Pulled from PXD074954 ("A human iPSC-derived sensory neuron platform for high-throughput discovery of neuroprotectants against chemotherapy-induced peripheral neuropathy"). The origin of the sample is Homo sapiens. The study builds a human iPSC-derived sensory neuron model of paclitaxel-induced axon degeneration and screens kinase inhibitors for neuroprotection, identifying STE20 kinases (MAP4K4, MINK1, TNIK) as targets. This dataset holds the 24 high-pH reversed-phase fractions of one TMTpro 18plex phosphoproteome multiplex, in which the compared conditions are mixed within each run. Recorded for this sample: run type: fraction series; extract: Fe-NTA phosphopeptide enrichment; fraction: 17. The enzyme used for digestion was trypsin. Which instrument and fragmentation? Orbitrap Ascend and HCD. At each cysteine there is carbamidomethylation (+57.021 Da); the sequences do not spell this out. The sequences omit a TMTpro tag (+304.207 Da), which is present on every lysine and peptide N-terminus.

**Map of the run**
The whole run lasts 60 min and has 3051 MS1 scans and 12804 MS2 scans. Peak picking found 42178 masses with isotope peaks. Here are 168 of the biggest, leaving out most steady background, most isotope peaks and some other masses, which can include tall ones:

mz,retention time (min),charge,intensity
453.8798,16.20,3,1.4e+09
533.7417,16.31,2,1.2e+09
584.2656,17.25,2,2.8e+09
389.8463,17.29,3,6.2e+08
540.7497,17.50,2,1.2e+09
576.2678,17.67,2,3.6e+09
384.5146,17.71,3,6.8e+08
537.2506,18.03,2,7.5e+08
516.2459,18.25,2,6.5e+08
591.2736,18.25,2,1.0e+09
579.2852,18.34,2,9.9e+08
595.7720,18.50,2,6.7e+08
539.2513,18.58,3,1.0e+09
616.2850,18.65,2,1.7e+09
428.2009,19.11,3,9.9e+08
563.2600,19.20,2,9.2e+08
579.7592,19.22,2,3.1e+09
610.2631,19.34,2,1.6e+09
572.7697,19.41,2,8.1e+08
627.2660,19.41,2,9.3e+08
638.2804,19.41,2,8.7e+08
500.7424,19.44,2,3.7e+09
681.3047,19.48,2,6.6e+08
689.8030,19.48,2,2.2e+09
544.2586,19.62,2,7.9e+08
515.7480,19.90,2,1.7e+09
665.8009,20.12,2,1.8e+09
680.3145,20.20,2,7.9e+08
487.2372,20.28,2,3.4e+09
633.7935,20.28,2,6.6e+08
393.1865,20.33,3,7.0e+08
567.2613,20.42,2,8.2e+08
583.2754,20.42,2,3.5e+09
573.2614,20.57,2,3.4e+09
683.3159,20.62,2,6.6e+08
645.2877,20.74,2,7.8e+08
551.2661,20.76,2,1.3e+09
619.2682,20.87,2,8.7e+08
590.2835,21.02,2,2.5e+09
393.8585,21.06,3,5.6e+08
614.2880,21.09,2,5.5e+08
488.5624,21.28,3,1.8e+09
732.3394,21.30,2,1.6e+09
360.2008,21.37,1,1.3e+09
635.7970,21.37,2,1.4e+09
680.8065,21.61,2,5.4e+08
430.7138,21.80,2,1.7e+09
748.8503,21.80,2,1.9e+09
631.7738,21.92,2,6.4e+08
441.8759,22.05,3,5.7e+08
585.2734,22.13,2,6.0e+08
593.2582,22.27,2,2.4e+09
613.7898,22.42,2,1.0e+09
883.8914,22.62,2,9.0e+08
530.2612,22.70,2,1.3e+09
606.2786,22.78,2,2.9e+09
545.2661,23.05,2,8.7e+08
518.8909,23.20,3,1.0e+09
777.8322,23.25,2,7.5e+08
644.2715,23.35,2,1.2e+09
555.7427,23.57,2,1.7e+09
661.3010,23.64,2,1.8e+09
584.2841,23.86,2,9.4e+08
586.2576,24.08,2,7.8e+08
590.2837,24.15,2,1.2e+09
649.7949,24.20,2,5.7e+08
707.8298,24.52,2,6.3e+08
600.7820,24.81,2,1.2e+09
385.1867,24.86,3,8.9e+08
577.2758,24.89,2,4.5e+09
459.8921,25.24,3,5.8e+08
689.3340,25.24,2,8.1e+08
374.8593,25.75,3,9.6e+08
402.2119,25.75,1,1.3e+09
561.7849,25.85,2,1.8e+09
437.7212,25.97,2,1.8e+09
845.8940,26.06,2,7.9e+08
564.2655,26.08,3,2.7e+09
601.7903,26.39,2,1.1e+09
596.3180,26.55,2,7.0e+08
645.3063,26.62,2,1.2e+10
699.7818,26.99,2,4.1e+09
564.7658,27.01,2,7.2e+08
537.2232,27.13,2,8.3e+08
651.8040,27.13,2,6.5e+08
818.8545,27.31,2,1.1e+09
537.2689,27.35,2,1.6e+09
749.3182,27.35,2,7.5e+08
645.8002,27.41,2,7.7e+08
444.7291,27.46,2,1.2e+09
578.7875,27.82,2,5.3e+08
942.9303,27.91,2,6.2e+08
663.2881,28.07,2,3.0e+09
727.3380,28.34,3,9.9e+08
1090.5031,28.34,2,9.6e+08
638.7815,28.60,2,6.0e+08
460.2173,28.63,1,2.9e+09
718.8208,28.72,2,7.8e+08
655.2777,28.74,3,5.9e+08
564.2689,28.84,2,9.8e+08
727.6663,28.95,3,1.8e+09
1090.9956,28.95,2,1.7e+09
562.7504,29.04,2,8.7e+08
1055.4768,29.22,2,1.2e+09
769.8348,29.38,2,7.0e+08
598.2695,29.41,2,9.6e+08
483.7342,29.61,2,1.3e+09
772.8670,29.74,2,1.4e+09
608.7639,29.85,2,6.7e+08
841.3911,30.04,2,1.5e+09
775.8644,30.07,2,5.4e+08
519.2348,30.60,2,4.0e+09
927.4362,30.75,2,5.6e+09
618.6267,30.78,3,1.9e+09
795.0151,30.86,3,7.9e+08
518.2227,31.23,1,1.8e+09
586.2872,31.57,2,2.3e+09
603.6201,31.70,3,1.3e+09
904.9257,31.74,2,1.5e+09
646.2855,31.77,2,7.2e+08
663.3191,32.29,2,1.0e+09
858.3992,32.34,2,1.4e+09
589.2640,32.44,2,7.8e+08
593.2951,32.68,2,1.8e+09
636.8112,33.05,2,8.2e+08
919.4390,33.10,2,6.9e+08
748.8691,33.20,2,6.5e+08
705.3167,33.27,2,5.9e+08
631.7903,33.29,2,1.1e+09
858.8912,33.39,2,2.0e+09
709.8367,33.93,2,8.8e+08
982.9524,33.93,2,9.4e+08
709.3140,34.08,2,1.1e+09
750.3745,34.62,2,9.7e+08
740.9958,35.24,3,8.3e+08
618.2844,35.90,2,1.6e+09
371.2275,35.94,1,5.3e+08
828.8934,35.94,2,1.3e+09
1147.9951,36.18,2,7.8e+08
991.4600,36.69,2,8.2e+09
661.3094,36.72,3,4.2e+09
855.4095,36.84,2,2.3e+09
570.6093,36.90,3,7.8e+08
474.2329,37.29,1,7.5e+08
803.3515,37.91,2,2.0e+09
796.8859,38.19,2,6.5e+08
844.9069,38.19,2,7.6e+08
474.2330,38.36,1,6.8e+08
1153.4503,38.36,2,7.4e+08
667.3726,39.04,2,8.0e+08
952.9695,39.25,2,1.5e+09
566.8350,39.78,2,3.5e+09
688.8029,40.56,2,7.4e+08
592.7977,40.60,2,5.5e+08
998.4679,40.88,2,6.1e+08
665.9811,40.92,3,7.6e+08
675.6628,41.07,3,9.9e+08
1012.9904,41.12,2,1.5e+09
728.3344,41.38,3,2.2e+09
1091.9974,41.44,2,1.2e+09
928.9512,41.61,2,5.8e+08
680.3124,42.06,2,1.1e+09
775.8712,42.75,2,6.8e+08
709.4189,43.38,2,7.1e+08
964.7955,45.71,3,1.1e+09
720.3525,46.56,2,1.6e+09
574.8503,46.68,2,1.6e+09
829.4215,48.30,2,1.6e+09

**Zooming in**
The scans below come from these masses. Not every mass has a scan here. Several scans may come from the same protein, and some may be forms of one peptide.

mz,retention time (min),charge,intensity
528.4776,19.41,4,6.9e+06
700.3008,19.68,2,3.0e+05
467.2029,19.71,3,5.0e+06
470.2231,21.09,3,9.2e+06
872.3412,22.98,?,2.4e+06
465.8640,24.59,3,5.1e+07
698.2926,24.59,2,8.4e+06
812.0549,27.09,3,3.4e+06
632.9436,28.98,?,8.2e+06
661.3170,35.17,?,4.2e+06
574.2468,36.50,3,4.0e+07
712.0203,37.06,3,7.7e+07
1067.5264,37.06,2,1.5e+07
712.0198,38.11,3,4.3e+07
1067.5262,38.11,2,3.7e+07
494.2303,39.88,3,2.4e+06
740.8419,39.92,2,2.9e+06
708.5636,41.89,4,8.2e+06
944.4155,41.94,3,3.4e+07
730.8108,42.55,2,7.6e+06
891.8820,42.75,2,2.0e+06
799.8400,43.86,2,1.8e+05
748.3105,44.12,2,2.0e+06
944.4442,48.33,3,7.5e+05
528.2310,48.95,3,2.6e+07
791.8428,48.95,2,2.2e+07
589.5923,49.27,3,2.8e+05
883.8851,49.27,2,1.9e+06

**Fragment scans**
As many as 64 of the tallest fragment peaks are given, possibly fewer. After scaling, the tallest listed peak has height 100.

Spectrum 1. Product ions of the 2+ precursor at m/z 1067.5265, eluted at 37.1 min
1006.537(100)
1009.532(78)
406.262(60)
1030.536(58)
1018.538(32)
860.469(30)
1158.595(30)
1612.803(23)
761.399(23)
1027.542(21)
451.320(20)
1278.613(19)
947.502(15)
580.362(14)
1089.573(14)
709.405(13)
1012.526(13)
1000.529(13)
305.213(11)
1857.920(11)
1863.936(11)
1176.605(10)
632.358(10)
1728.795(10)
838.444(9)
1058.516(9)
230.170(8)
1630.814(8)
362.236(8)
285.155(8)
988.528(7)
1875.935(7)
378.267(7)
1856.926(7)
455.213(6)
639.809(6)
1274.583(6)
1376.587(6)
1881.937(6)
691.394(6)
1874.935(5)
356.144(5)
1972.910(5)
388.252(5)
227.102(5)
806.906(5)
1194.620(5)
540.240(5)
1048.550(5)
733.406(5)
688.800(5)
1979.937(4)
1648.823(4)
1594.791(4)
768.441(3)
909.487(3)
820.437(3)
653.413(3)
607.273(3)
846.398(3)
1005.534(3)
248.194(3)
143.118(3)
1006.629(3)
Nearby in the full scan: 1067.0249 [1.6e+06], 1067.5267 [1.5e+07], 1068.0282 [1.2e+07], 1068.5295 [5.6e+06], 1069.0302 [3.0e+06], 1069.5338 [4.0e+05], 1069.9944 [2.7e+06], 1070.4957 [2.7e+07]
Labelled peaks: int. PE (227.102), intact tag (305.213), int. PEE (356.144), a1 (378.267), b1 (406.262), y1 (451.320), int. PEEV (455.213), y2 (580.362), b3 (632.358), y3-H2O (691.394), y3 (709.405), a4 (733.406), b4 (761.399), y4-H2O (820.437), y4 (838.444), b5 (860.469), y5 (909.487), b6 (947.502), y6-H2O (988.528), y6 (1006.537), p-H3PO4(2+) (1018.538), b7-H3PO4 (1030.536), p-H2O(2+) (1058.516), y7-H3PO4 (1089.573), y8-H3PO4 (1176.605), y8 (1274.583), y12-H3PO4 (1630.814), y12 (1728.795)
Likeliest peptide: TPEEVST(+79.97)PAEEEK
Confidence: firm
Protein: Ankyrin-2 (ANK2, Q01484)

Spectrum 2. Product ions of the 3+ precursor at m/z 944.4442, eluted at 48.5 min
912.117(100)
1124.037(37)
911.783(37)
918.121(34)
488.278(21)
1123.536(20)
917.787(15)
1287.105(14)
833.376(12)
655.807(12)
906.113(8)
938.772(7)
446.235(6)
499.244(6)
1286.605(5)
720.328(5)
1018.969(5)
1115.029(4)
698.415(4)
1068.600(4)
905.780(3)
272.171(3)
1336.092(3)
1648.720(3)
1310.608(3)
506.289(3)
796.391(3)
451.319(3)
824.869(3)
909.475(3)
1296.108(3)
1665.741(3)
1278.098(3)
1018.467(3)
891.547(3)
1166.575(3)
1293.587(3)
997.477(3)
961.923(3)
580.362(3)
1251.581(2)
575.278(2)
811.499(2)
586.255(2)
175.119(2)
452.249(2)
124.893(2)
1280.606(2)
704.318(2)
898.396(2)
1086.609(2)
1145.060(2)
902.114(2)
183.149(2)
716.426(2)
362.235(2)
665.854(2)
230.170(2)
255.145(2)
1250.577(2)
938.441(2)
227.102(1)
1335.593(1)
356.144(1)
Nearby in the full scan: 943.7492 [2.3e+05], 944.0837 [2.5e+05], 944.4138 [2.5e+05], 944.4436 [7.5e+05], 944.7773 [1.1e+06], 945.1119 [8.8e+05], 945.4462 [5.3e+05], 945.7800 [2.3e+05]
Labelled peaks: y1 (175.119), int. EP (227.102), y2-NH3 (255.145), y2 (272.171), int. EPE (356.144), b1 (362.235), y4 (446.235), b3-H3PO4 (488.278), y8(2+) (499.244), y5 (575.278), b3 (586.255), y11(2+) (655.807), b5-H3PO4 (698.415), y6 (704.318), y12(2+) (720.328), b5 (796.391), b6-H3PO4 (811.499), y14-NH3(2+) (824.869), y14(2+) (833.376), b6 (909.475), p-H3PO4(3+) (911.783), p-H3PO4(3+) iso1 (912.117), p-H2O(3+) (938.441), p-NH3(3+) (938.772), y16(2+) (961.923), y8 (997.477), y17(2+) (1018.467), y17(2+) iso1 (1018.969), b8-H3PO4 (1068.600), y19-NH3(2+) (1115.029), y19(2+) (1123.536), y19(2+) iso1 (1124.037), b8 (1166.575), y11-NH3 (1293.587), y11 (1310.608), y14-NH3 (1648.720), y14 (1665.741)
Likeliest peptide: GGS(+79.97)PIIQEPEEPSEHREESSPR
Confidence: firm
Protein: Ankyrin-2 (ANK2, Q01484)

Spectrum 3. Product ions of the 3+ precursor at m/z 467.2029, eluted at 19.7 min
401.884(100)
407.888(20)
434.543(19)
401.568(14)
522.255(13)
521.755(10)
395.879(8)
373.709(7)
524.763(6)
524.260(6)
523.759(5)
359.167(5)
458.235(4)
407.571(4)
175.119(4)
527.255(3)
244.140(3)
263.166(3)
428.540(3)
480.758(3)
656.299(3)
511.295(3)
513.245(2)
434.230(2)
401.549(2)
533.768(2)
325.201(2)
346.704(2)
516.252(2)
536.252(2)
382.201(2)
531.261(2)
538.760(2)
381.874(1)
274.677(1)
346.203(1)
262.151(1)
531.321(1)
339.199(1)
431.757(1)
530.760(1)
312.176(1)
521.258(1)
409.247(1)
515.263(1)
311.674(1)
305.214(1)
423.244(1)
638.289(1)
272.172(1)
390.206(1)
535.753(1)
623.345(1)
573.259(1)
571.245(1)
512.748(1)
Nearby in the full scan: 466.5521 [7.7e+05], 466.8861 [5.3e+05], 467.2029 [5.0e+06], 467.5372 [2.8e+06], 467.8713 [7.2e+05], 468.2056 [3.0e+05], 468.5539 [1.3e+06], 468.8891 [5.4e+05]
Labelled peaks: y1 (175.119), y2-H3PO4 (244.140), b2(2+) (274.677), intact tag (305.214), b3(2+) (339.199), y3-H3PO4 (359.167), b4-H3PO4(2+) (373.709), b5-H3PO4(2+) (423.244), p-H3PO4(3+) (434.543), y4-H3PO4 (458.235), b6-H3PO4(2+) (480.758), b2-NH3 (531.321)
Likeliest peptide: SRES(+79.97)VDS(+79.97)R
Confidence: firm
Protein: Thyroid hormone receptor-associated protein 3 (THRAP3, Q9Y2W1)

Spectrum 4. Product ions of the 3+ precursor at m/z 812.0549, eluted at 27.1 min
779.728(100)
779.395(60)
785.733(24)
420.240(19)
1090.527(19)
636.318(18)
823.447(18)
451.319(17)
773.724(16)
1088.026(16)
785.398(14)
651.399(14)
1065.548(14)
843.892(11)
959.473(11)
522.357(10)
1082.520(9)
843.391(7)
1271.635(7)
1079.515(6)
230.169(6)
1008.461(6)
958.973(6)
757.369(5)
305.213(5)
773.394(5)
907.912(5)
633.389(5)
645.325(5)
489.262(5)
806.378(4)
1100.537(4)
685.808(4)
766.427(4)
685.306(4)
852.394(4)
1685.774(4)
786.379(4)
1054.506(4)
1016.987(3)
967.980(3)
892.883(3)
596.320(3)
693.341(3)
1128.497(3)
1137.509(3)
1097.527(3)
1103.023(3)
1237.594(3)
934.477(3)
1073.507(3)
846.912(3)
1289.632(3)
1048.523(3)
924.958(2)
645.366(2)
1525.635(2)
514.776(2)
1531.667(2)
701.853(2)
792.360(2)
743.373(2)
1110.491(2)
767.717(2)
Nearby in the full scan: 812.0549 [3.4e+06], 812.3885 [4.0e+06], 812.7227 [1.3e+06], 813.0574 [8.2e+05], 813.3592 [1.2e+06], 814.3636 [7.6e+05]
Labelled peaks: intact tag (305.213), b1 (420.240), y1 (451.319), b2-H3PO4 (489.262), b7-H3PO4(2+) (514.776), y2 (522.357), y3-H2O (633.389), b10-H3PO4(2+) (636.318), b3-H3PO4 (645.366), y3 (651.399), b10(2+) (685.306), b10(2+) iso1 (685.808), b11-H3PO4(2+) (693.341), b12-H3PO4(2+) (757.369), y4 (766.427), p-H3PO4(3+) (779.395), p-H3PO4(3+) iso1 (779.728), p-NH3(3+) (806.378), y5 (823.447), b14-H3PO4(2+) (843.391), b14-H3PO4(2+) iso1 (843.892), b15-H3PO4(2+) (907.912), y6-NH3 (934.477), y16-H3PO4(2+) (958.973), y16-H3PO4(2+) iso1 (959.473), y7-NH3 (1048.523), y7 (1065.548), y9 (1237.594), b10-H3PO4 (1271.635), b14-H3PO4 (1685.774)
Likeliest peptide: DS(+79.97)RPSQAAGDNQGDEAK
Confidence: fair
Competing matches: DSRPS(+79.97)QAAGDNQGDEAK (speculative)
Protein: Thyroid hormone receptor-associated protein 3 (THRAP3, Q9Y2W1)

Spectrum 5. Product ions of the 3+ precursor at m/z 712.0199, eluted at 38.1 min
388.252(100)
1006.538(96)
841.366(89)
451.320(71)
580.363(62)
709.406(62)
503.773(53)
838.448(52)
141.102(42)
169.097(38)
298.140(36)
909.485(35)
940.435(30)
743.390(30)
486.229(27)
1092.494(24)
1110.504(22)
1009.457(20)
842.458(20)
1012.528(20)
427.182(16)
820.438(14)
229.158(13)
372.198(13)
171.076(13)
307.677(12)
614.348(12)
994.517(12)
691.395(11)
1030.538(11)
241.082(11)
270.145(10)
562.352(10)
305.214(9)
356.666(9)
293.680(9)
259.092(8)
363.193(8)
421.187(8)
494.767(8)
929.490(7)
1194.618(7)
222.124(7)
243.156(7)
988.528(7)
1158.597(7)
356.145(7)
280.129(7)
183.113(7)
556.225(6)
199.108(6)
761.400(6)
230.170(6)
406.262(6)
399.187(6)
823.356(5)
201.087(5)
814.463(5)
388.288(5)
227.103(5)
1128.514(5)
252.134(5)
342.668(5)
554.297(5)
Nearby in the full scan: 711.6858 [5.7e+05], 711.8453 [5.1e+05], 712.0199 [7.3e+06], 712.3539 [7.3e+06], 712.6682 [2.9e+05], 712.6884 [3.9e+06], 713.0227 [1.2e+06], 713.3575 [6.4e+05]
Same neutral mass as scan 1, in a different charge state. A modification may sit on another residue here, which would move the fragments between the two sites. Shared peaks include scan 1's y1, y2, y3, y4, y5 and y6.
Labelled peaks: int. PA-CO (141.102), int. PA (169.097), int. TP (199.108), int. AE (201.087), int. PE (227.103), int. EE-H2O (241.082), int. TPA-H2O (252.134), int. EE (259.092), int. TPA (270.145), int. PAE-H2O (280.129), int. PAE (298.140), intact tag (305.214), int. PEE (356.145), int. TPAE (399.187), int. PAEE (427.182), y1 (451.320), b1 (486.229), y6-H2O(2+) (494.767), y6(2+) (503.773), y7(2+) (554.297), int. PAEEE (556.225), y2-H2O (562.352), y2 (580.363), b3-H3PO4 (614.348), y3-H2O (691.395), y3 (709.406), b4-H3PO4 (743.390), y4-H2O (820.438), b4-H2O (823.356), y4 (838.448), b4 (841.366), b5-H3PO4 (842.458), y5 (909.485), b6-H3PO4 (929.490), b5 (940.435), y6-H2O (988.528), y6 (1006.538), b6-H2O (1009.457), b7-H3PO4 (1030.538), b7-H2O (1110.504), b7 (1128.514), y8 (1194.618)
Likeliest peptide: T(+79.97)PEEVSTPAEEEK
Confidence: firm
Protein: Ankyrin-2 (ANK2, Q01484)

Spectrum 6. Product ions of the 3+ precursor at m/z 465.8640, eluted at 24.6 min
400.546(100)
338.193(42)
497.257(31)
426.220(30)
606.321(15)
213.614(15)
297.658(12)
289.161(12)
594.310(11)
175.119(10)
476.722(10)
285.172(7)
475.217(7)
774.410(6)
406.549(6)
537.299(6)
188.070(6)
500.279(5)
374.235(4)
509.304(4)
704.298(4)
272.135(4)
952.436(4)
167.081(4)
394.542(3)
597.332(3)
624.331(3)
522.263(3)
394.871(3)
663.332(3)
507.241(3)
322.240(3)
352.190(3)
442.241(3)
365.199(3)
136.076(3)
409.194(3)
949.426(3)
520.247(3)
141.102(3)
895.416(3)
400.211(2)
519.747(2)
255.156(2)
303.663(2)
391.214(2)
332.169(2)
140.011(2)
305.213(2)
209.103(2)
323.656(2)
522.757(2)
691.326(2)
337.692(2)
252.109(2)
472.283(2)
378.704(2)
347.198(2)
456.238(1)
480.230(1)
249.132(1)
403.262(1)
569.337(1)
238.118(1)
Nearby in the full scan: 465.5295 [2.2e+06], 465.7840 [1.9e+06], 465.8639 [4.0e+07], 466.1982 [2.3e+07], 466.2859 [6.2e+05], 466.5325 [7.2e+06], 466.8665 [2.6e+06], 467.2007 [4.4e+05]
Labelled peaks: immonium Y (136.076), y1 (175.119), y3(2+) (213.614), y4(2+) (249.132), y2-NH3 (272.135), y2 (289.161), y5(2+) (297.658), intact tag (305.213), y6-H3PO4(2+) (332.169), y3-NH3 (409.194), y3 (426.220), y4-NH3 (480.230), y4 (497.257), b2-H3PO4 (537.299), y5 (594.310), y6-H3PO4 (663.332), b3-H3PO4 (704.298)
Likeliest peptide: S(+79.97)YS(+79.97)PAHNR
Confidence: firm
Protein: Thyroid hormone receptor-associated protein 3 (THRAP3, Q9Y2W1)

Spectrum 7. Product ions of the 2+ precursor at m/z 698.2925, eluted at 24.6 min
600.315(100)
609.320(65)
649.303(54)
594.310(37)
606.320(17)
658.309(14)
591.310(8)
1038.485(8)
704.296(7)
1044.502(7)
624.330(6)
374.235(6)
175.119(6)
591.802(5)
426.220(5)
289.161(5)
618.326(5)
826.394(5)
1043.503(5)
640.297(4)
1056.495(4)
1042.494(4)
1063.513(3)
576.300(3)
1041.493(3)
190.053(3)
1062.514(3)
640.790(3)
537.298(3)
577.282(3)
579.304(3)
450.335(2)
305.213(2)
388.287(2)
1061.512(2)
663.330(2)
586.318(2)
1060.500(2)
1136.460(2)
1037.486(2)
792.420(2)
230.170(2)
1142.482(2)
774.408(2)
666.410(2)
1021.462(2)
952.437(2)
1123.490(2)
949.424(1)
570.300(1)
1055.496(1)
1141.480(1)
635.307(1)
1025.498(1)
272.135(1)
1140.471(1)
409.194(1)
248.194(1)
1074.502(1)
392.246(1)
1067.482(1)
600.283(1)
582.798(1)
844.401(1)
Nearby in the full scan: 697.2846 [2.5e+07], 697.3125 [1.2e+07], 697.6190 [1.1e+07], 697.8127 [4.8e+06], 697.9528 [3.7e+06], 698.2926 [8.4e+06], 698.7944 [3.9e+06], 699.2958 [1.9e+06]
The same neutral mass as scan 6, at another charge and at about the same time. Shared peaks include that scan's y1, y2, y3 and y5.
Labelled peaks: y1 (175.119), y2-NH3 (272.135), y2 (289.161), intact tag (305.213), y3-NH3 (409.194), y3 (426.220), b2-H3PO4 (537.298), y5-NH3 (577.282), y5 (594.310), p-H3PO4(2+) (649.303), y6-H3PO4 (663.330), b3-H3PO4 (704.296), y7-H3PO4 (826.394), b7-H3PO4 (1123.490)
Likeliest peptide: S(+79.97)YS(+79.97)PAHNR
Confidence: firm
Protein: Thyroid hormone receptor-associated protein 3 (THRAP3, Q9Y2W1)

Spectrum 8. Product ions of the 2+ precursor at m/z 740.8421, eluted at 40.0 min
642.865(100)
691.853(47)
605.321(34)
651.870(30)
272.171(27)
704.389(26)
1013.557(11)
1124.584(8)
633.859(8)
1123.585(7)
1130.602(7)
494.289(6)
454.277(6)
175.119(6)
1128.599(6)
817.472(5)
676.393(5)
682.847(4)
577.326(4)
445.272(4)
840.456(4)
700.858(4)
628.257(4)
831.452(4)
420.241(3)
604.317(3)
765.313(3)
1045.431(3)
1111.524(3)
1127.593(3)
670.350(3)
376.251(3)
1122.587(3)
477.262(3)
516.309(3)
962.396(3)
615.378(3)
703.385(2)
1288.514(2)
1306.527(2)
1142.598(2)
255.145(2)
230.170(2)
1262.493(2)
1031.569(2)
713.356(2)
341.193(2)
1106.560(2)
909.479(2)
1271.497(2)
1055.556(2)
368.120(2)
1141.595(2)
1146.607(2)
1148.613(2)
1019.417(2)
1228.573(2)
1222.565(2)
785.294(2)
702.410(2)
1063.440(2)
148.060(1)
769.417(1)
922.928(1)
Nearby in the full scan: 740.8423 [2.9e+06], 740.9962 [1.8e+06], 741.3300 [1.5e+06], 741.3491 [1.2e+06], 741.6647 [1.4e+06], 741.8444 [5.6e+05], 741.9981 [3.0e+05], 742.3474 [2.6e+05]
Labelled peaks: y1 (175.119), y2-NH3 (255.145), y2 (272.171), y3-H3PO4 (341.193), b1 (376.251), b2-H3PO4 (445.272), y4-H3PO4 (454.277), b3-H3PO4 (516.309), b4-H3PO4 (615.378), y6-H3PO4 (670.350), p-H3PO4(2+) (691.853), b5-H3PO4 (702.410), b4 (713.356), y7-H3PO4 (769.417), b6-H3PO4 (831.452), y8-H3PO4 (840.456), b8-H3PO4 (1111.524)
Likeliest peptide: AS(+79.97)AVSELS(+79.97)PR
Confidence: firm
Protein: Thyroid hormone receptor-associated protein 3 (THRAP3, Q9Y2W1)

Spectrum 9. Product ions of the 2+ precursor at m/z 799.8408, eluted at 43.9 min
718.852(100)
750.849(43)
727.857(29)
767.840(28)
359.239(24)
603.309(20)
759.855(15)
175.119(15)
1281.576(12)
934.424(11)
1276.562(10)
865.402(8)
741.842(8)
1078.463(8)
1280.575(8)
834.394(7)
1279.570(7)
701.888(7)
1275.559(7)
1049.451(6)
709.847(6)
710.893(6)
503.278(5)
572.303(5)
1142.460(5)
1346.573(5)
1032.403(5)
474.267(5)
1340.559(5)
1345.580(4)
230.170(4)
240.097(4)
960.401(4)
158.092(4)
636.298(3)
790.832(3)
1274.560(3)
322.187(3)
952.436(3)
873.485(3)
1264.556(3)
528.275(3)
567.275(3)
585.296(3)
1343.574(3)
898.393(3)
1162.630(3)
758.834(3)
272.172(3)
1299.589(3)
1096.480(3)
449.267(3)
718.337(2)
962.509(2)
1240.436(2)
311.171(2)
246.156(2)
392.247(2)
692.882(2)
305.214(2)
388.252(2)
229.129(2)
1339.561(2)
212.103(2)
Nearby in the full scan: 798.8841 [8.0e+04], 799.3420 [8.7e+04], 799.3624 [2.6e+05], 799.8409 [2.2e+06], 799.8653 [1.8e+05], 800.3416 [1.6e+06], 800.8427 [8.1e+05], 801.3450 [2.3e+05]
Labelled peaks: y1-NH3 (158.092), y1 (175.119), y2-NH3 (229.129), y2 (246.156), intact tag (305.214), y3 (359.239), y4 (474.267), b2-CH4SO (503.278), b2 (567.275), y5-H2O (585.296), y5 (603.309), b3-H3PO4 (636.298), y6 (718.337), p-H3PO4(2+) (750.849), p-CH4SO(2+) (767.840), p-H2O(2+) (790.832), y7 (865.402), b5-H3PO4 (898.393), y8-H3PO4 (934.424), y8 (1032.403), y9-H3PO4 (1049.451), b7-H3PO4 (1142.460), b7 (1240.436)
Likeliest peptide: M(+15.99)DS(+79.97)FDEDLAR
Confidence: firm
Protein: Thyroid hormone receptor-associated protein 3 (THRAP3, Q9Y2W1)

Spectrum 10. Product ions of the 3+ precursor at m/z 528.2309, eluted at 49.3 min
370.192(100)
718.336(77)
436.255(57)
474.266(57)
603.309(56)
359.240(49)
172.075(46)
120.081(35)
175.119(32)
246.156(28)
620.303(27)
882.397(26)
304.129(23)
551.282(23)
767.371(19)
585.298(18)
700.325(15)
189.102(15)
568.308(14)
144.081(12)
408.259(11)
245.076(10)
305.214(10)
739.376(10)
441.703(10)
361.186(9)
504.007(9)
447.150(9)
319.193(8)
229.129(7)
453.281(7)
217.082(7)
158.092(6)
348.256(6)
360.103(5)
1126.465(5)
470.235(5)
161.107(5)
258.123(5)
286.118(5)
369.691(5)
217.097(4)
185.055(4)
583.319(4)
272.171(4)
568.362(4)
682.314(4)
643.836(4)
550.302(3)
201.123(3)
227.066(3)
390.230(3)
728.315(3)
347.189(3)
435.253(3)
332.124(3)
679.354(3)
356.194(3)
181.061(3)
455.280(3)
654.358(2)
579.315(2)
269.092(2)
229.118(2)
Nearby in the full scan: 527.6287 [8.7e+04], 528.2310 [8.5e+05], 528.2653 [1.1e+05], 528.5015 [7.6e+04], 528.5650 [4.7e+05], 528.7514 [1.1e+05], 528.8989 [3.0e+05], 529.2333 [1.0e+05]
Compared with scan 9, this peptide measures about 16.00 Da lighter. Recurring here: that scan's y1, y2, y3, y4, y5 and y6. Moved by the same mass: scan 9's b2 to 551.282.
Labelled peaks: immonium F (120.081), y1-NH3 (158.092), y1 (175.119), int. DL-CO (201.123), int. DE-CO (217.082), int. DE-H2O (227.066), int. DL (229.118), y2-NH3 (229.129), int. DE (245.076), y2 (246.156), intact tag (305.214), y3 (359.240), int. DED (360.103), a1 (408.259), b1 (436.255), y4 (474.266), b2 (551.282), y5-H2O (585.298), y5 (603.309), b3-H3PO4 (620.303), y6-H2O (700.325), y6 (718.336), b4-H3PO4 (767.371), b5-H3PO4 (882.397), b7-H3PO4 (1126.465)
Likeliest peptide: MDS(+79.97)FDEDLAR
Confidence: firm
Protein: Thyroid hormone receptor-associated protein 3 (THRAP3, Q9Y2W1)

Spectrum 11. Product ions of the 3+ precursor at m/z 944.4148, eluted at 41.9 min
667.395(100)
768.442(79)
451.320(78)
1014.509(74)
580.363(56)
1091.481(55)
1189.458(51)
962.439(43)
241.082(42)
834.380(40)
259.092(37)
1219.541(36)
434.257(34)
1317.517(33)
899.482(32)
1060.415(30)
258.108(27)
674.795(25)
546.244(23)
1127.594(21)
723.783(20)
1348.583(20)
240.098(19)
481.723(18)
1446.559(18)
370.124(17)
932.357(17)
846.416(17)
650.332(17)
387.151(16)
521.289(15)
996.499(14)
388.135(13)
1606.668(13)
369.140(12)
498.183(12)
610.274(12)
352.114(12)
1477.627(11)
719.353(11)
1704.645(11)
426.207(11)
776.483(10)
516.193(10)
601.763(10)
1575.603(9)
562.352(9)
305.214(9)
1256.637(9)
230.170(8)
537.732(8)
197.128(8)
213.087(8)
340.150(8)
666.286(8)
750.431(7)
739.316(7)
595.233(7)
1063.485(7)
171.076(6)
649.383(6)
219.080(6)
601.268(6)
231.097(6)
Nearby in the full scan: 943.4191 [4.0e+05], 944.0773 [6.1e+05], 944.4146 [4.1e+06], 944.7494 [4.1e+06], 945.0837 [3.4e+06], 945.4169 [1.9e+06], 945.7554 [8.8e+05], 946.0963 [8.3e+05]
Labelled peaks: int. EE-CO (231.097), int. QE-H2O (240.098), int. EE-H2O (241.082), int. QE (258.108), int. EE (259.092), intact tag (305.214), int. EQE-H2O (369.140), int. EEE-H2O (370.124), int. EQE (387.151), int. EEE (388.135), b1 (434.257), y1 (451.320), int. EQEE (516.193), b2 (521.289), y2-H2O (562.352), y2 (580.363), y3-H2O (649.383), b3 (650.332), y3 (667.395), b4-H3PO4 (719.353), y4-H2O (750.431), y4 (768.442), b5-H3PO4 (834.380), y5 (899.482), b5 (932.357), b6-H3PO4 (962.439), y6-H2O (996.499), y6 (1014.509), b6 (1060.415), b7-H3PO4 (1091.481), y7 (1127.594), b7 (1189.458), b8-H3PO4 (1219.541), y8 (1256.637), b8 (1317.517), b9-H3PO4 (1348.583), b9 (1446.559), b10-H3PO4 (1477.627), b10 (1575.603), b11-H3PO4 (1606.668), b11 (1704.645)
Likeliest peptide: ESES(+79.97)DQEQEEEIDMTSEK
Confidence: firm
Protein: Ankyrin-2 (ANK2, Q01484)

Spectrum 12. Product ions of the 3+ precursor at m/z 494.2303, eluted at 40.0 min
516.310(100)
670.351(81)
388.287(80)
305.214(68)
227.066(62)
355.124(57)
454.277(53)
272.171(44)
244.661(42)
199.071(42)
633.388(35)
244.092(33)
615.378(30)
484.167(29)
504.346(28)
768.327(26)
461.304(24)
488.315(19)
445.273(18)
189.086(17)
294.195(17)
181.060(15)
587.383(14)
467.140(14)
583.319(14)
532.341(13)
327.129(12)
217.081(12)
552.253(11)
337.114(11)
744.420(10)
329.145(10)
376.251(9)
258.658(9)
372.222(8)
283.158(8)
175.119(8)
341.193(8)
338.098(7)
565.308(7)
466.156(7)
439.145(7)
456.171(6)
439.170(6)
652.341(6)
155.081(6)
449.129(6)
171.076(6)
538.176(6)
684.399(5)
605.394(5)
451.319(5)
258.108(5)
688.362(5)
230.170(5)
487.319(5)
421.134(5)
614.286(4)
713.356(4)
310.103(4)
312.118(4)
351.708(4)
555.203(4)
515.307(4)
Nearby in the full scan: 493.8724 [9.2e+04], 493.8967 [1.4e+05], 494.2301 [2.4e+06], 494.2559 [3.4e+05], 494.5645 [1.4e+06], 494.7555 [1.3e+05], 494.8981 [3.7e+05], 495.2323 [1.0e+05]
The same neutral mass as scan 8, in a different charge state and at about the same time. The peaks in common include that scan's b1, b4, y1 and y2.
Labelled peaks: y1 (175.119), y2 (272.171), intact tag (305.214), y3-H3PO4 (341.193), b1 (376.251), y3 (439.170), b2-H3PO4 (445.273), y4-H3PO4 (454.277), b3-H3PO4 (516.310), y4 (552.253), y5-H3PO4 (583.319), b3 (614.286), b4-H3PO4 (615.378), y6-H3PO4 (670.351), b4 (713.356), y6 (768.327)
Likeliest peptide: AS(+79.97)AVSELS(+79.97)PR
Confidence: firm
Protein: Thyroid hormone receptor-associated protein 3 (THRAP3, Q9Y2W1)

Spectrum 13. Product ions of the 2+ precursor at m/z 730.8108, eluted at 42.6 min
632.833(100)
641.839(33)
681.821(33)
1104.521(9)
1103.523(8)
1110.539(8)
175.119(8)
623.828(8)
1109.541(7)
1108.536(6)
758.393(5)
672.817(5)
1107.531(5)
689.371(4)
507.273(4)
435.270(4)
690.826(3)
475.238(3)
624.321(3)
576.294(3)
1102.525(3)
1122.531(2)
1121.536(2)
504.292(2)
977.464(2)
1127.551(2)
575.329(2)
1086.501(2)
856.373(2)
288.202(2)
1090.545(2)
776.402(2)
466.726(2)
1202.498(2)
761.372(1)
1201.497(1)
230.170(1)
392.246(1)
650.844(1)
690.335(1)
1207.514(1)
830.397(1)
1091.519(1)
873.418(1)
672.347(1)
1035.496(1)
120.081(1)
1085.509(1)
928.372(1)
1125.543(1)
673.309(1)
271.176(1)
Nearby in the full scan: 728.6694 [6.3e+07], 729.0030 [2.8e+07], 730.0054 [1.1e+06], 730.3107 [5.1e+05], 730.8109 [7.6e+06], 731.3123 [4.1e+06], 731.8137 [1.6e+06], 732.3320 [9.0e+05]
Labelled peaks: immonium F (120.081), y1 (175.119), y2-NH3 (271.176), y2 (288.202), b1 (392.246), y3 (435.270), y4-H3PO4 (504.292), b2 (507.273), y5-H3PO4 (575.329), b3-H3PO4 (576.294), y5 (673.309), p-H3PO4(2+) (681.821), y6-H3PO4 (689.371), b4-H3PO4 (690.335), b5-H3PO4 (761.372), y7-H3PO4 (856.373), b6-H3PO4 (928.372)
Likeliest peptide: SDS(+79.97)NAS(+79.97)FLR
Confidence: firm
Protein: Ankyrin-2 (ANK2, Q01484)

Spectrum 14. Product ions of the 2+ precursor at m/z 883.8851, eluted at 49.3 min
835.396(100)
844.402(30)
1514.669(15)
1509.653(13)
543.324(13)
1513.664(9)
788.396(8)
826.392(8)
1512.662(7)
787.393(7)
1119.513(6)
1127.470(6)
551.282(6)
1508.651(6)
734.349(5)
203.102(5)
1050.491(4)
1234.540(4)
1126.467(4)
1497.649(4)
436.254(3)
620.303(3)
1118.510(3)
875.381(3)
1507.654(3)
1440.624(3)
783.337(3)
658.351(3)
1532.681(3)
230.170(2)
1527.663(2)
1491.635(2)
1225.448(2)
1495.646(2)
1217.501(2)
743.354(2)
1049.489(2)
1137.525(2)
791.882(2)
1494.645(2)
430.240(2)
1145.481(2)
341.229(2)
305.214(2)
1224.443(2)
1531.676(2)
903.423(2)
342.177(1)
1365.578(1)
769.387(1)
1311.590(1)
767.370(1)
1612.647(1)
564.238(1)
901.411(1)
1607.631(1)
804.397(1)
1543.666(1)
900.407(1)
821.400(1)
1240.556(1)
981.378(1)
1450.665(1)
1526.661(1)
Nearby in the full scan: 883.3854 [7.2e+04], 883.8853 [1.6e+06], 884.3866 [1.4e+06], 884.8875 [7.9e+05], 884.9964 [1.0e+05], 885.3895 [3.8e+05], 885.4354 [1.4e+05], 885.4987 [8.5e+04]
Relative to scan 10, the neutral mass is about 184.08 Da heavier. The peaks in common include scan 10's b1 and b2. Moved by the same mass: that scan's y2 to 430.240 (y4 here), y3 to 543.324 (y5 here), y4 to 658.351 (y6 here), y5 to 787.393 (y7 here).
Labelled peaks: y2 (203.102), intact tag (305.214), y3-NH3 (342.177), y4 (430.240), b1 (436.254), y5 (543.324), b2 (551.282), b3-H3PO4 (620.303), y6 (658.351), b4-H3PO4 (767.370), y7-H2O (769.387), y7 (787.393), y9 (1049.489), y10-H3PO4 (1118.510), b7-H3PO4 (1126.467), b7 (1224.443), b7 iso1 (1225.448)
Likeliest peptide: MDS(+79.97)FDEDLARPS
Confidence: firm
Protein: Thyroid hormone receptor-associated protein 3 (THRAP3, Q9Y2W1)

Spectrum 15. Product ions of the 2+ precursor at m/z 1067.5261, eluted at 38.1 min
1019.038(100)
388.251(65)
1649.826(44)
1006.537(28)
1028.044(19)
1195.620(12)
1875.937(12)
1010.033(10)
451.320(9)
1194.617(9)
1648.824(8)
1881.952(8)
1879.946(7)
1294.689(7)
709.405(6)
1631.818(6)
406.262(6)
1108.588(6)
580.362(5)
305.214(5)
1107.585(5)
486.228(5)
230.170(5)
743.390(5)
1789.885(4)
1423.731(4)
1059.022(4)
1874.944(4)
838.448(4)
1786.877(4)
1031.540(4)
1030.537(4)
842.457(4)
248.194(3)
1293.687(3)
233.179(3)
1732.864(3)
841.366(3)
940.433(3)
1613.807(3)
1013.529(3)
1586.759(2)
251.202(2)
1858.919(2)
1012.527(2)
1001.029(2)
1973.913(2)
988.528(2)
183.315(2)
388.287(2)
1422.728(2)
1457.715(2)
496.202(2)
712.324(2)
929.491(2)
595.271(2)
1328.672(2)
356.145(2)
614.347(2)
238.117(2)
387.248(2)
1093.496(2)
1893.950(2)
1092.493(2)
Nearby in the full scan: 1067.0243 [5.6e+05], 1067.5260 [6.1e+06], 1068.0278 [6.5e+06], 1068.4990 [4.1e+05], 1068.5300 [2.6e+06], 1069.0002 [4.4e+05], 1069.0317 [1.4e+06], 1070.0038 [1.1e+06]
Same neutral mass as scan 5, at another charge and at about the same time. Shared peaks include scan 5's b4, b5, y1, y2, y3, y4, y6 and y8.
Labelled peaks: intact tag (305.214), int. PEE (356.145), y1 (451.320), b1 (486.228), y2 (580.362), b3-H3PO4 (614.347), y3 (709.405), b3 (712.324), b4-H3PO4 (743.390), y4 (838.448), b4 (841.366), b5-H3PO4 (842.457), b6-H3PO4 (929.491), b5 (940.433), y6-H2O (988.528), y6 (1006.537), b7-H3PO4 (1030.537), b7-H3PO4 iso1 (1031.540), p-NH3(2+) (1059.022), y7 (1107.585), y7 iso1 (1108.588), y8 (1194.617), y8 iso1 (1195.620), y9 (1293.687), y10 (1422.728), y12 (1648.824)
Likeliest peptide: T(+79.97)PEEVSTPAEEEK
Confidence: firm
Protein: Ankyrin-2 (ANK2, Q01484)

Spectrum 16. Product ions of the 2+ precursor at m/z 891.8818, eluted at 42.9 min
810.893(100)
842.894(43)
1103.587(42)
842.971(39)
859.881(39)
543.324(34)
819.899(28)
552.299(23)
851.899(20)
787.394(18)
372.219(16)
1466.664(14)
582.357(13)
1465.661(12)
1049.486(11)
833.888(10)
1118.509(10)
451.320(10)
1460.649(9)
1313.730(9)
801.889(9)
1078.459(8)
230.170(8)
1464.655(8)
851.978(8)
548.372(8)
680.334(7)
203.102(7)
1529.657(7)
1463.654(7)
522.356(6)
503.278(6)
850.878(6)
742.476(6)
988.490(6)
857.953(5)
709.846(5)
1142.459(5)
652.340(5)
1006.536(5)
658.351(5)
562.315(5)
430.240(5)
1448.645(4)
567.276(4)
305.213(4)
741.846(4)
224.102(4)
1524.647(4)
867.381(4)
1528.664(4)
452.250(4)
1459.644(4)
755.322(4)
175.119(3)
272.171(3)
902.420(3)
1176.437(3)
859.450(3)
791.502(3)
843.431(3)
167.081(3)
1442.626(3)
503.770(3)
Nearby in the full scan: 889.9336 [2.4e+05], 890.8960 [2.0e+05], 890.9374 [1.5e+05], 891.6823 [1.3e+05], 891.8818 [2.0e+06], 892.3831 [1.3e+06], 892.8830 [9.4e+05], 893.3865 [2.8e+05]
Compared with scan 14, this peptide measures about 15.99 Da heavier. Shared peaks include scan 14's y2, y4, y5, y6, y7 and y9. Shifted by that mass: that scan's b1 to 452.250, b2 to 567.276.
Labelled peaks: y2 (203.102), intact tag (305.213), y4 (430.240), b1 (452.250), b2-CH4SO (503.278), y5 (543.324), b2 (567.276), y6 (658.351), b10-H3PO4(2+) (741.846), y7 (787.394), p-H3PO4(2+) (842.894), p-CH4SO(2+) (859.881), y8 (902.420), y9 (1049.486), y10-H3PO4 (1118.509), b7-H3PO4 (1142.459), b7-CH4SO (1176.437)
Likeliest peptide: M(+15.99)DS(+79.97)FDEDLARPS
Confidence: firm
Protein: Thyroid hormone receptor-associated protein 3 (THRAP3, Q9Y2W1)

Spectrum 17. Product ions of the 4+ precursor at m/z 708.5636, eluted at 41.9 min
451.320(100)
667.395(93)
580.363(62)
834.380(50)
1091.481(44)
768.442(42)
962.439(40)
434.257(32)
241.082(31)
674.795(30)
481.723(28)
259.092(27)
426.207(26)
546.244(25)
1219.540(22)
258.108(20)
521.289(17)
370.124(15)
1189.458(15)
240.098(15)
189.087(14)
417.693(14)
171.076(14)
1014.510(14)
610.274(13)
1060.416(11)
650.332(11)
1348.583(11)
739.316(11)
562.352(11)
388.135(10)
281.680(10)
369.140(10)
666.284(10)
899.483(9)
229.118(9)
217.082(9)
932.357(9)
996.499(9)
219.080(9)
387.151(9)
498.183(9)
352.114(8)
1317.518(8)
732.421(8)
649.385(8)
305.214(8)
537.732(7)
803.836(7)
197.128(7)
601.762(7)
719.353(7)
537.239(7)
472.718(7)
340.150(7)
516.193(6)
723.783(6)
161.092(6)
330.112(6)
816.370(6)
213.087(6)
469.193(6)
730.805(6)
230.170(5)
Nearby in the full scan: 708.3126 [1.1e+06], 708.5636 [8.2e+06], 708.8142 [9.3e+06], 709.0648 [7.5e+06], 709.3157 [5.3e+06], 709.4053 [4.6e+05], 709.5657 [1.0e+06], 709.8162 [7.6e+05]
The same neutral mass as scan 11, in a different charge state and at about the same time. Shared peaks include that scan's b7, b8, y1, y2, y3, y4, y5 and y6.
Labelled peaks: int. TS-CO (161.092), int. TS-H2O (171.076), int. TS (189.087), int. SE (217.082), int. ID (229.118), int. QE-H2O (240.098), int. EE-H2O (241.082), int. QE (258.108), int. EE (259.092), y2-H2O(2+) (281.680), intact tag (305.214), int. EQE-H2O (369.140), int. EEE-H2O (370.124), int. EQE (387.151), int. EEE (388.135), b1 (434.257), y1 (451.320), int. EQEE (516.193), b2 (521.289), y2-H2O (562.352), y2 (580.363), y3-H2O (649.385), b3 (650.332), y3 (667.395), b4-H3PO4 (719.353), y4 (768.442), b5-H3PO4 (834.380), y5 (899.483), b5 (932.357), b6-H3PO4 (962.439), y6-H2O (996.499), y6 (1014.510), b6 (1060.416), b7-H3PO4 (1091.481), b7 (1189.458), b8-H3PO4 (1219.540), b8 (1317.518), b9-H3PO4 (1348.583)
Likeliest peptide: ESES(+79.97)DQEQEEEIDMTSEK
Confidence: firm
Protein: Ankyrin-2 (ANK2, Q01484)

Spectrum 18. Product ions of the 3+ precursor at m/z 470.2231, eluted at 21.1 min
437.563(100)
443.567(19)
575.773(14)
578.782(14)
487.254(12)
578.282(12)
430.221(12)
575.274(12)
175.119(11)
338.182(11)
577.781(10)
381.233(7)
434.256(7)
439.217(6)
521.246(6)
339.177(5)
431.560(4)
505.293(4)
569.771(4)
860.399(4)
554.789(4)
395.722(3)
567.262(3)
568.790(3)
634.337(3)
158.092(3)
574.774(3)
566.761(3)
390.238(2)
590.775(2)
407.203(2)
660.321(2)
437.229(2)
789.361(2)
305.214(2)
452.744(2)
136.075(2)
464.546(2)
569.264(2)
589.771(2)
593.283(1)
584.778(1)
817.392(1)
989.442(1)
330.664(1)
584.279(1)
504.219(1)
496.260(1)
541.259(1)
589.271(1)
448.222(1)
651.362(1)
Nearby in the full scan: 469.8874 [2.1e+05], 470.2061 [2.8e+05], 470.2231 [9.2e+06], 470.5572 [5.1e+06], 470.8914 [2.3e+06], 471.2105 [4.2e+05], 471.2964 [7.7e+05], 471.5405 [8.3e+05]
Labelled peaks: immonium Y (136.075), y1-NH3 (158.092), y1 (175.119), intact tag (305.214), y2 (338.182), y5-H3PO4(2+) (339.177), b4(2+) (395.722), y3-H3PO4 (407.203), b1 (434.256), p-H3PO4(3+) (437.563), y7-H3PO4(2+) (439.217), b5(2+) (452.744), p-NH3(3+) (464.546), b6-H3PO4(2+) (487.254), b2 (505.293), y4-H3PO4 (521.246), b7-H3PO4(2+) (568.790), b3 (634.337)
Likeliest peptide: EAERNS(+79.97)YR
Confidence: firm
Protein: Ankyrin-2 (ANK2, Q01484)

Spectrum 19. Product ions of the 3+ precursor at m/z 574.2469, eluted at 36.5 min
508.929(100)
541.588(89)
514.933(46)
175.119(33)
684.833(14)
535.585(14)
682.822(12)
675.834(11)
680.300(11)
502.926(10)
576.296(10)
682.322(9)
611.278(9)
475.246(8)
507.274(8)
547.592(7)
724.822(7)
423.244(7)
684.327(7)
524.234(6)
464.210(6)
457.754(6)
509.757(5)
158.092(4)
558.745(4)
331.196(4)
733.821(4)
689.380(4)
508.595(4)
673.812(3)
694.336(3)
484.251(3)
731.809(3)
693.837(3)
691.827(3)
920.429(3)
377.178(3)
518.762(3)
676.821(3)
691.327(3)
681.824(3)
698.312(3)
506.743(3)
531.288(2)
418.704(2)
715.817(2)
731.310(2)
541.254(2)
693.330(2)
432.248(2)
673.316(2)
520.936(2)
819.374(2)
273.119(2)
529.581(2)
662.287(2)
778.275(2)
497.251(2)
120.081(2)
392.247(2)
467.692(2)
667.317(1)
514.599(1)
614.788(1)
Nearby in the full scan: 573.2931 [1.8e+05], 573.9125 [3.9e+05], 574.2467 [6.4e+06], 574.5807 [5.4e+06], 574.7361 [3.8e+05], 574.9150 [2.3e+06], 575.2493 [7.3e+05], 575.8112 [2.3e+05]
Labelled peaks: immonium F (120.081), y1-NH3 (158.092), y1 (175.119), y2-NH3 (273.119), y3 (377.178), b1 (392.247), y7-H3PO4(2+) (418.704), b5-H3PO4(2+) (423.244), y4 (464.210), y7(2+) (467.692), y8-H3PO4(2+) (475.246), b6-H3PO4(2+) (506.743), b2 (507.274), y8(2+) (524.234), p-H3PO4(3+) (541.588), y9-H3PO4(2+) (558.745), b3-H3PO4 (576.296), y5 (611.278), y6-H3PO4 (680.300), b4-H3PO4 (689.380), b10-H3PO4(2+) (724.822), y6 (778.275)
Likeliest peptide: SDS(+79.97)LRS(+79.97)FSSDR
Confidence: firm
Protein: Ankyrin-2 (ANK2, Q01484)

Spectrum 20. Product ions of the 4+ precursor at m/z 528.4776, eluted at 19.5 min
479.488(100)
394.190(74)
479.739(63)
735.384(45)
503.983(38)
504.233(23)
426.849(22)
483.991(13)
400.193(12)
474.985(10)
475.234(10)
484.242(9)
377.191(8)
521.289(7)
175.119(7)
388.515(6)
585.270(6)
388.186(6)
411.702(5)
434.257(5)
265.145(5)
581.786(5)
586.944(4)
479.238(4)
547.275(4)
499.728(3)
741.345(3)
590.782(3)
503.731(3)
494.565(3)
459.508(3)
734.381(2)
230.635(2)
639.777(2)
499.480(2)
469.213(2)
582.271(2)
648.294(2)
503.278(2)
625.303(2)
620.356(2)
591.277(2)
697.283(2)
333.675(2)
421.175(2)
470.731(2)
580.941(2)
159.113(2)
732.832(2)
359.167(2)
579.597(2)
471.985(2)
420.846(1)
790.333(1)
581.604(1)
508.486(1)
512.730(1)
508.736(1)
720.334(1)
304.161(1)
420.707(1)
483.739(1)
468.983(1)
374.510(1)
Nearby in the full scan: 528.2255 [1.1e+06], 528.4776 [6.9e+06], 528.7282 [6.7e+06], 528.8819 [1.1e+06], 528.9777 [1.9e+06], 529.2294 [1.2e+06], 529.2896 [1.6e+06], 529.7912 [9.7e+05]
Labelled peaks: y1 (175.119), y3(2+) (230.635), y4-H3PO4(2+) (265.145), y2 (304.161), y5-H3PO4(2+) (333.675), int. DSR (359.167), y6-H3PO4(2+) (377.191), b1 (434.257), y10(3+) (459.508), b2-H2O (503.278), p-H3PO4(4+) (503.983), p-H3PO4(4+) iso1 (504.233), b2 (521.289), b7(2+) (547.275), b8-H3PO4(2+) (581.786), b3 (620.356), b9-H3PO4(2+) (625.303), y11-H3PO4(2+) (697.283), b4 (735.384), y13-H3PO4(2+) (790.333)
Likeliest peptide: ESVDSRDS(+79.97)SHS(+79.97)RER
Confidence: tentative
Competing matches: ESVDS(+79.97)RDSSHS(+79.97)RER (speculative)
Protein: Thyroid hormone receptor-associated protein 3 (THRAP3, Q9Y2W1)

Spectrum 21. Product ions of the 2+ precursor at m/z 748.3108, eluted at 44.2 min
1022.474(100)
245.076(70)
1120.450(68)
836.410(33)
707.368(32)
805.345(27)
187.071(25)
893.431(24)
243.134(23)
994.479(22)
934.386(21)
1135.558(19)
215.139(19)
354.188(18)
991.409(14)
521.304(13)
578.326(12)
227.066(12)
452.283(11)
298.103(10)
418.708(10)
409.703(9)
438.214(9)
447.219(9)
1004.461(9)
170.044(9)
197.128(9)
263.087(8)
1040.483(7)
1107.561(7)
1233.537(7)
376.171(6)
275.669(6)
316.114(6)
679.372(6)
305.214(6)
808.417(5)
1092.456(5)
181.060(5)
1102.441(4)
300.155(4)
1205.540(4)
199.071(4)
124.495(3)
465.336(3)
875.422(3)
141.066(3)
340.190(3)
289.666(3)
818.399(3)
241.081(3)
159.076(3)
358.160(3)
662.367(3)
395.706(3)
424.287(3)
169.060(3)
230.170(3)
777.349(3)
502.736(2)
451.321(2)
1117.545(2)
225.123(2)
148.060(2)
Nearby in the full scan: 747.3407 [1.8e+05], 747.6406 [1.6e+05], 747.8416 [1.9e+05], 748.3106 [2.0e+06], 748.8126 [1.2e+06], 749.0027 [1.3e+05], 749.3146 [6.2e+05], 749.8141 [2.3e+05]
Labelled peaks: int. GE-CO (159.076), int. GE-H2O (169.060), int. GE (187.071), int. EI-CO (215.139), int. EI-H2O (225.123), int. EI (243.134), y2-H2O (245.076), y2 (263.087), int. GEE-H2O (298.103), int. GEI (300.155), intact tag (305.214), int. GEE (316.114), y3-H2O (358.160), y3 (376.171), a1 (424.287), b1 (452.283), b2-H3PO4 (521.304), b3-H3PO4 (578.326), b4-H3PO4 (707.368), a4 (777.349), b4 (805.345), b5-H3PO4 (836.410), b6-H3PO4 (893.431), b5 (934.386), b6 (991.409), b7-H3PO4 (1022.474), a7 (1092.456), b7-H2O (1102.441), b7 (1120.450), b8-H3PO4 (1135.558), a8 (1205.540), b8 (1233.537)
Likeliest peptide: FS(+79.97)GEEGEIED
Confidence: firm
Protein: Thyroid hormone receptor-associated protein 3 (THRAP3, Q9Y2W1)

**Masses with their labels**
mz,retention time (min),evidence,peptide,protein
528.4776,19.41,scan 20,ESVDSRDS(+79.97)SHS(+79.97)RER (site uncertain),THRAP3
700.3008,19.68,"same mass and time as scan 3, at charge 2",SRES(+79.97)VDS(+79.97)R,THRAP3
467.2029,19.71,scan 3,SRES(+79.97)VDS(+79.97)R,THRAP3
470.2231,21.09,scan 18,EAERNS(+79.97)YR,ANK2
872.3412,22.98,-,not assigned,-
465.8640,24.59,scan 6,S(+79.97)YS(+79.97)PAHNR,THRAP3
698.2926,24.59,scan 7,S(+79.97)YS(+79.97)PAHNR,THRAP3
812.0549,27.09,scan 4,DS(+79.97)RPSQAAGDNQGDEAK (site uncertain),THRAP3
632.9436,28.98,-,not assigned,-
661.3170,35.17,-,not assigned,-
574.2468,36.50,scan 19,SDS(+79.97)LRS(+79.97)FSSDR,ANK2
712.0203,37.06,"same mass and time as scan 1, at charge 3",TPEEVST(+79.97)PAEEEK,ANK2
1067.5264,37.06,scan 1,TPEEVST(+79.97)PAEEEK,ANK2
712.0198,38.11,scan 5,T(+79.97)PEEVSTPAEEEK,ANK2
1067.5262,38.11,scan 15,T(+79.97)PEEVSTPAEEEK,ANK2
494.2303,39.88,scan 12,AS(+79.97)AVSELS(+79.97)PR,THRAP3
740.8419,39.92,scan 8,AS(+79.97)AVSELS(+79.97)PR,THRAP3
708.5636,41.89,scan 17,ESES(+79.97)DQEQEEEIDMTSEK,ANK2
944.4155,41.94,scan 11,ESES(+79.97)DQEQEEEIDMTSEK,ANK2
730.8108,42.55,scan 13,SDS(+79.97)NAS(+79.97)FLR,ANK2
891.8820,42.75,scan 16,M(+15.99)DS(+79.97)FDEDLARPS,THRAP3
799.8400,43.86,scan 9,M(+15.99)DS(+79.97)FDEDLAR,THRAP3
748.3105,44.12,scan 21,FS(+79.97)GEEGEIED,THRAP3
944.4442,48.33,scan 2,GGS(+79.97)PIIQEPEEPSEHREESSPR,ANK2
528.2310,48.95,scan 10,MDS(+79.97)FDEDLAR,THRAP3
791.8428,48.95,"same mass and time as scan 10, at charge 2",MDS(+79.97)FDEDLAR,THRAP3
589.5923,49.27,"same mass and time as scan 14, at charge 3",MDS(+79.97)FDEDLARPS,THRAP3
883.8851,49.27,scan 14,MDS(+79.97)FDEDLARPS,THRAP3

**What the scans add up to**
- Scans 1, 2, 5, 11, 13, 15, 17, 18 and 19: 6 peptides of Ankyrin-2 (ANK2, Q01484). These scans cover residues 29-37, 896-906, 939-946, 1458-1475, 3797-3809 and 3821-3842 of its 3957 residues.
- Scans 3, 4, 6, 7, 8, 9, 10, 12, 14, 16, 20 and 21: 8 peptides of Thyroid hormone receptor-associated protein 3 (THRAP3, Q9Y2W1). These scans cover residues 53-60, 186-202, 236-245, 573-584, 737-752 and 927-936 of its 955 residues.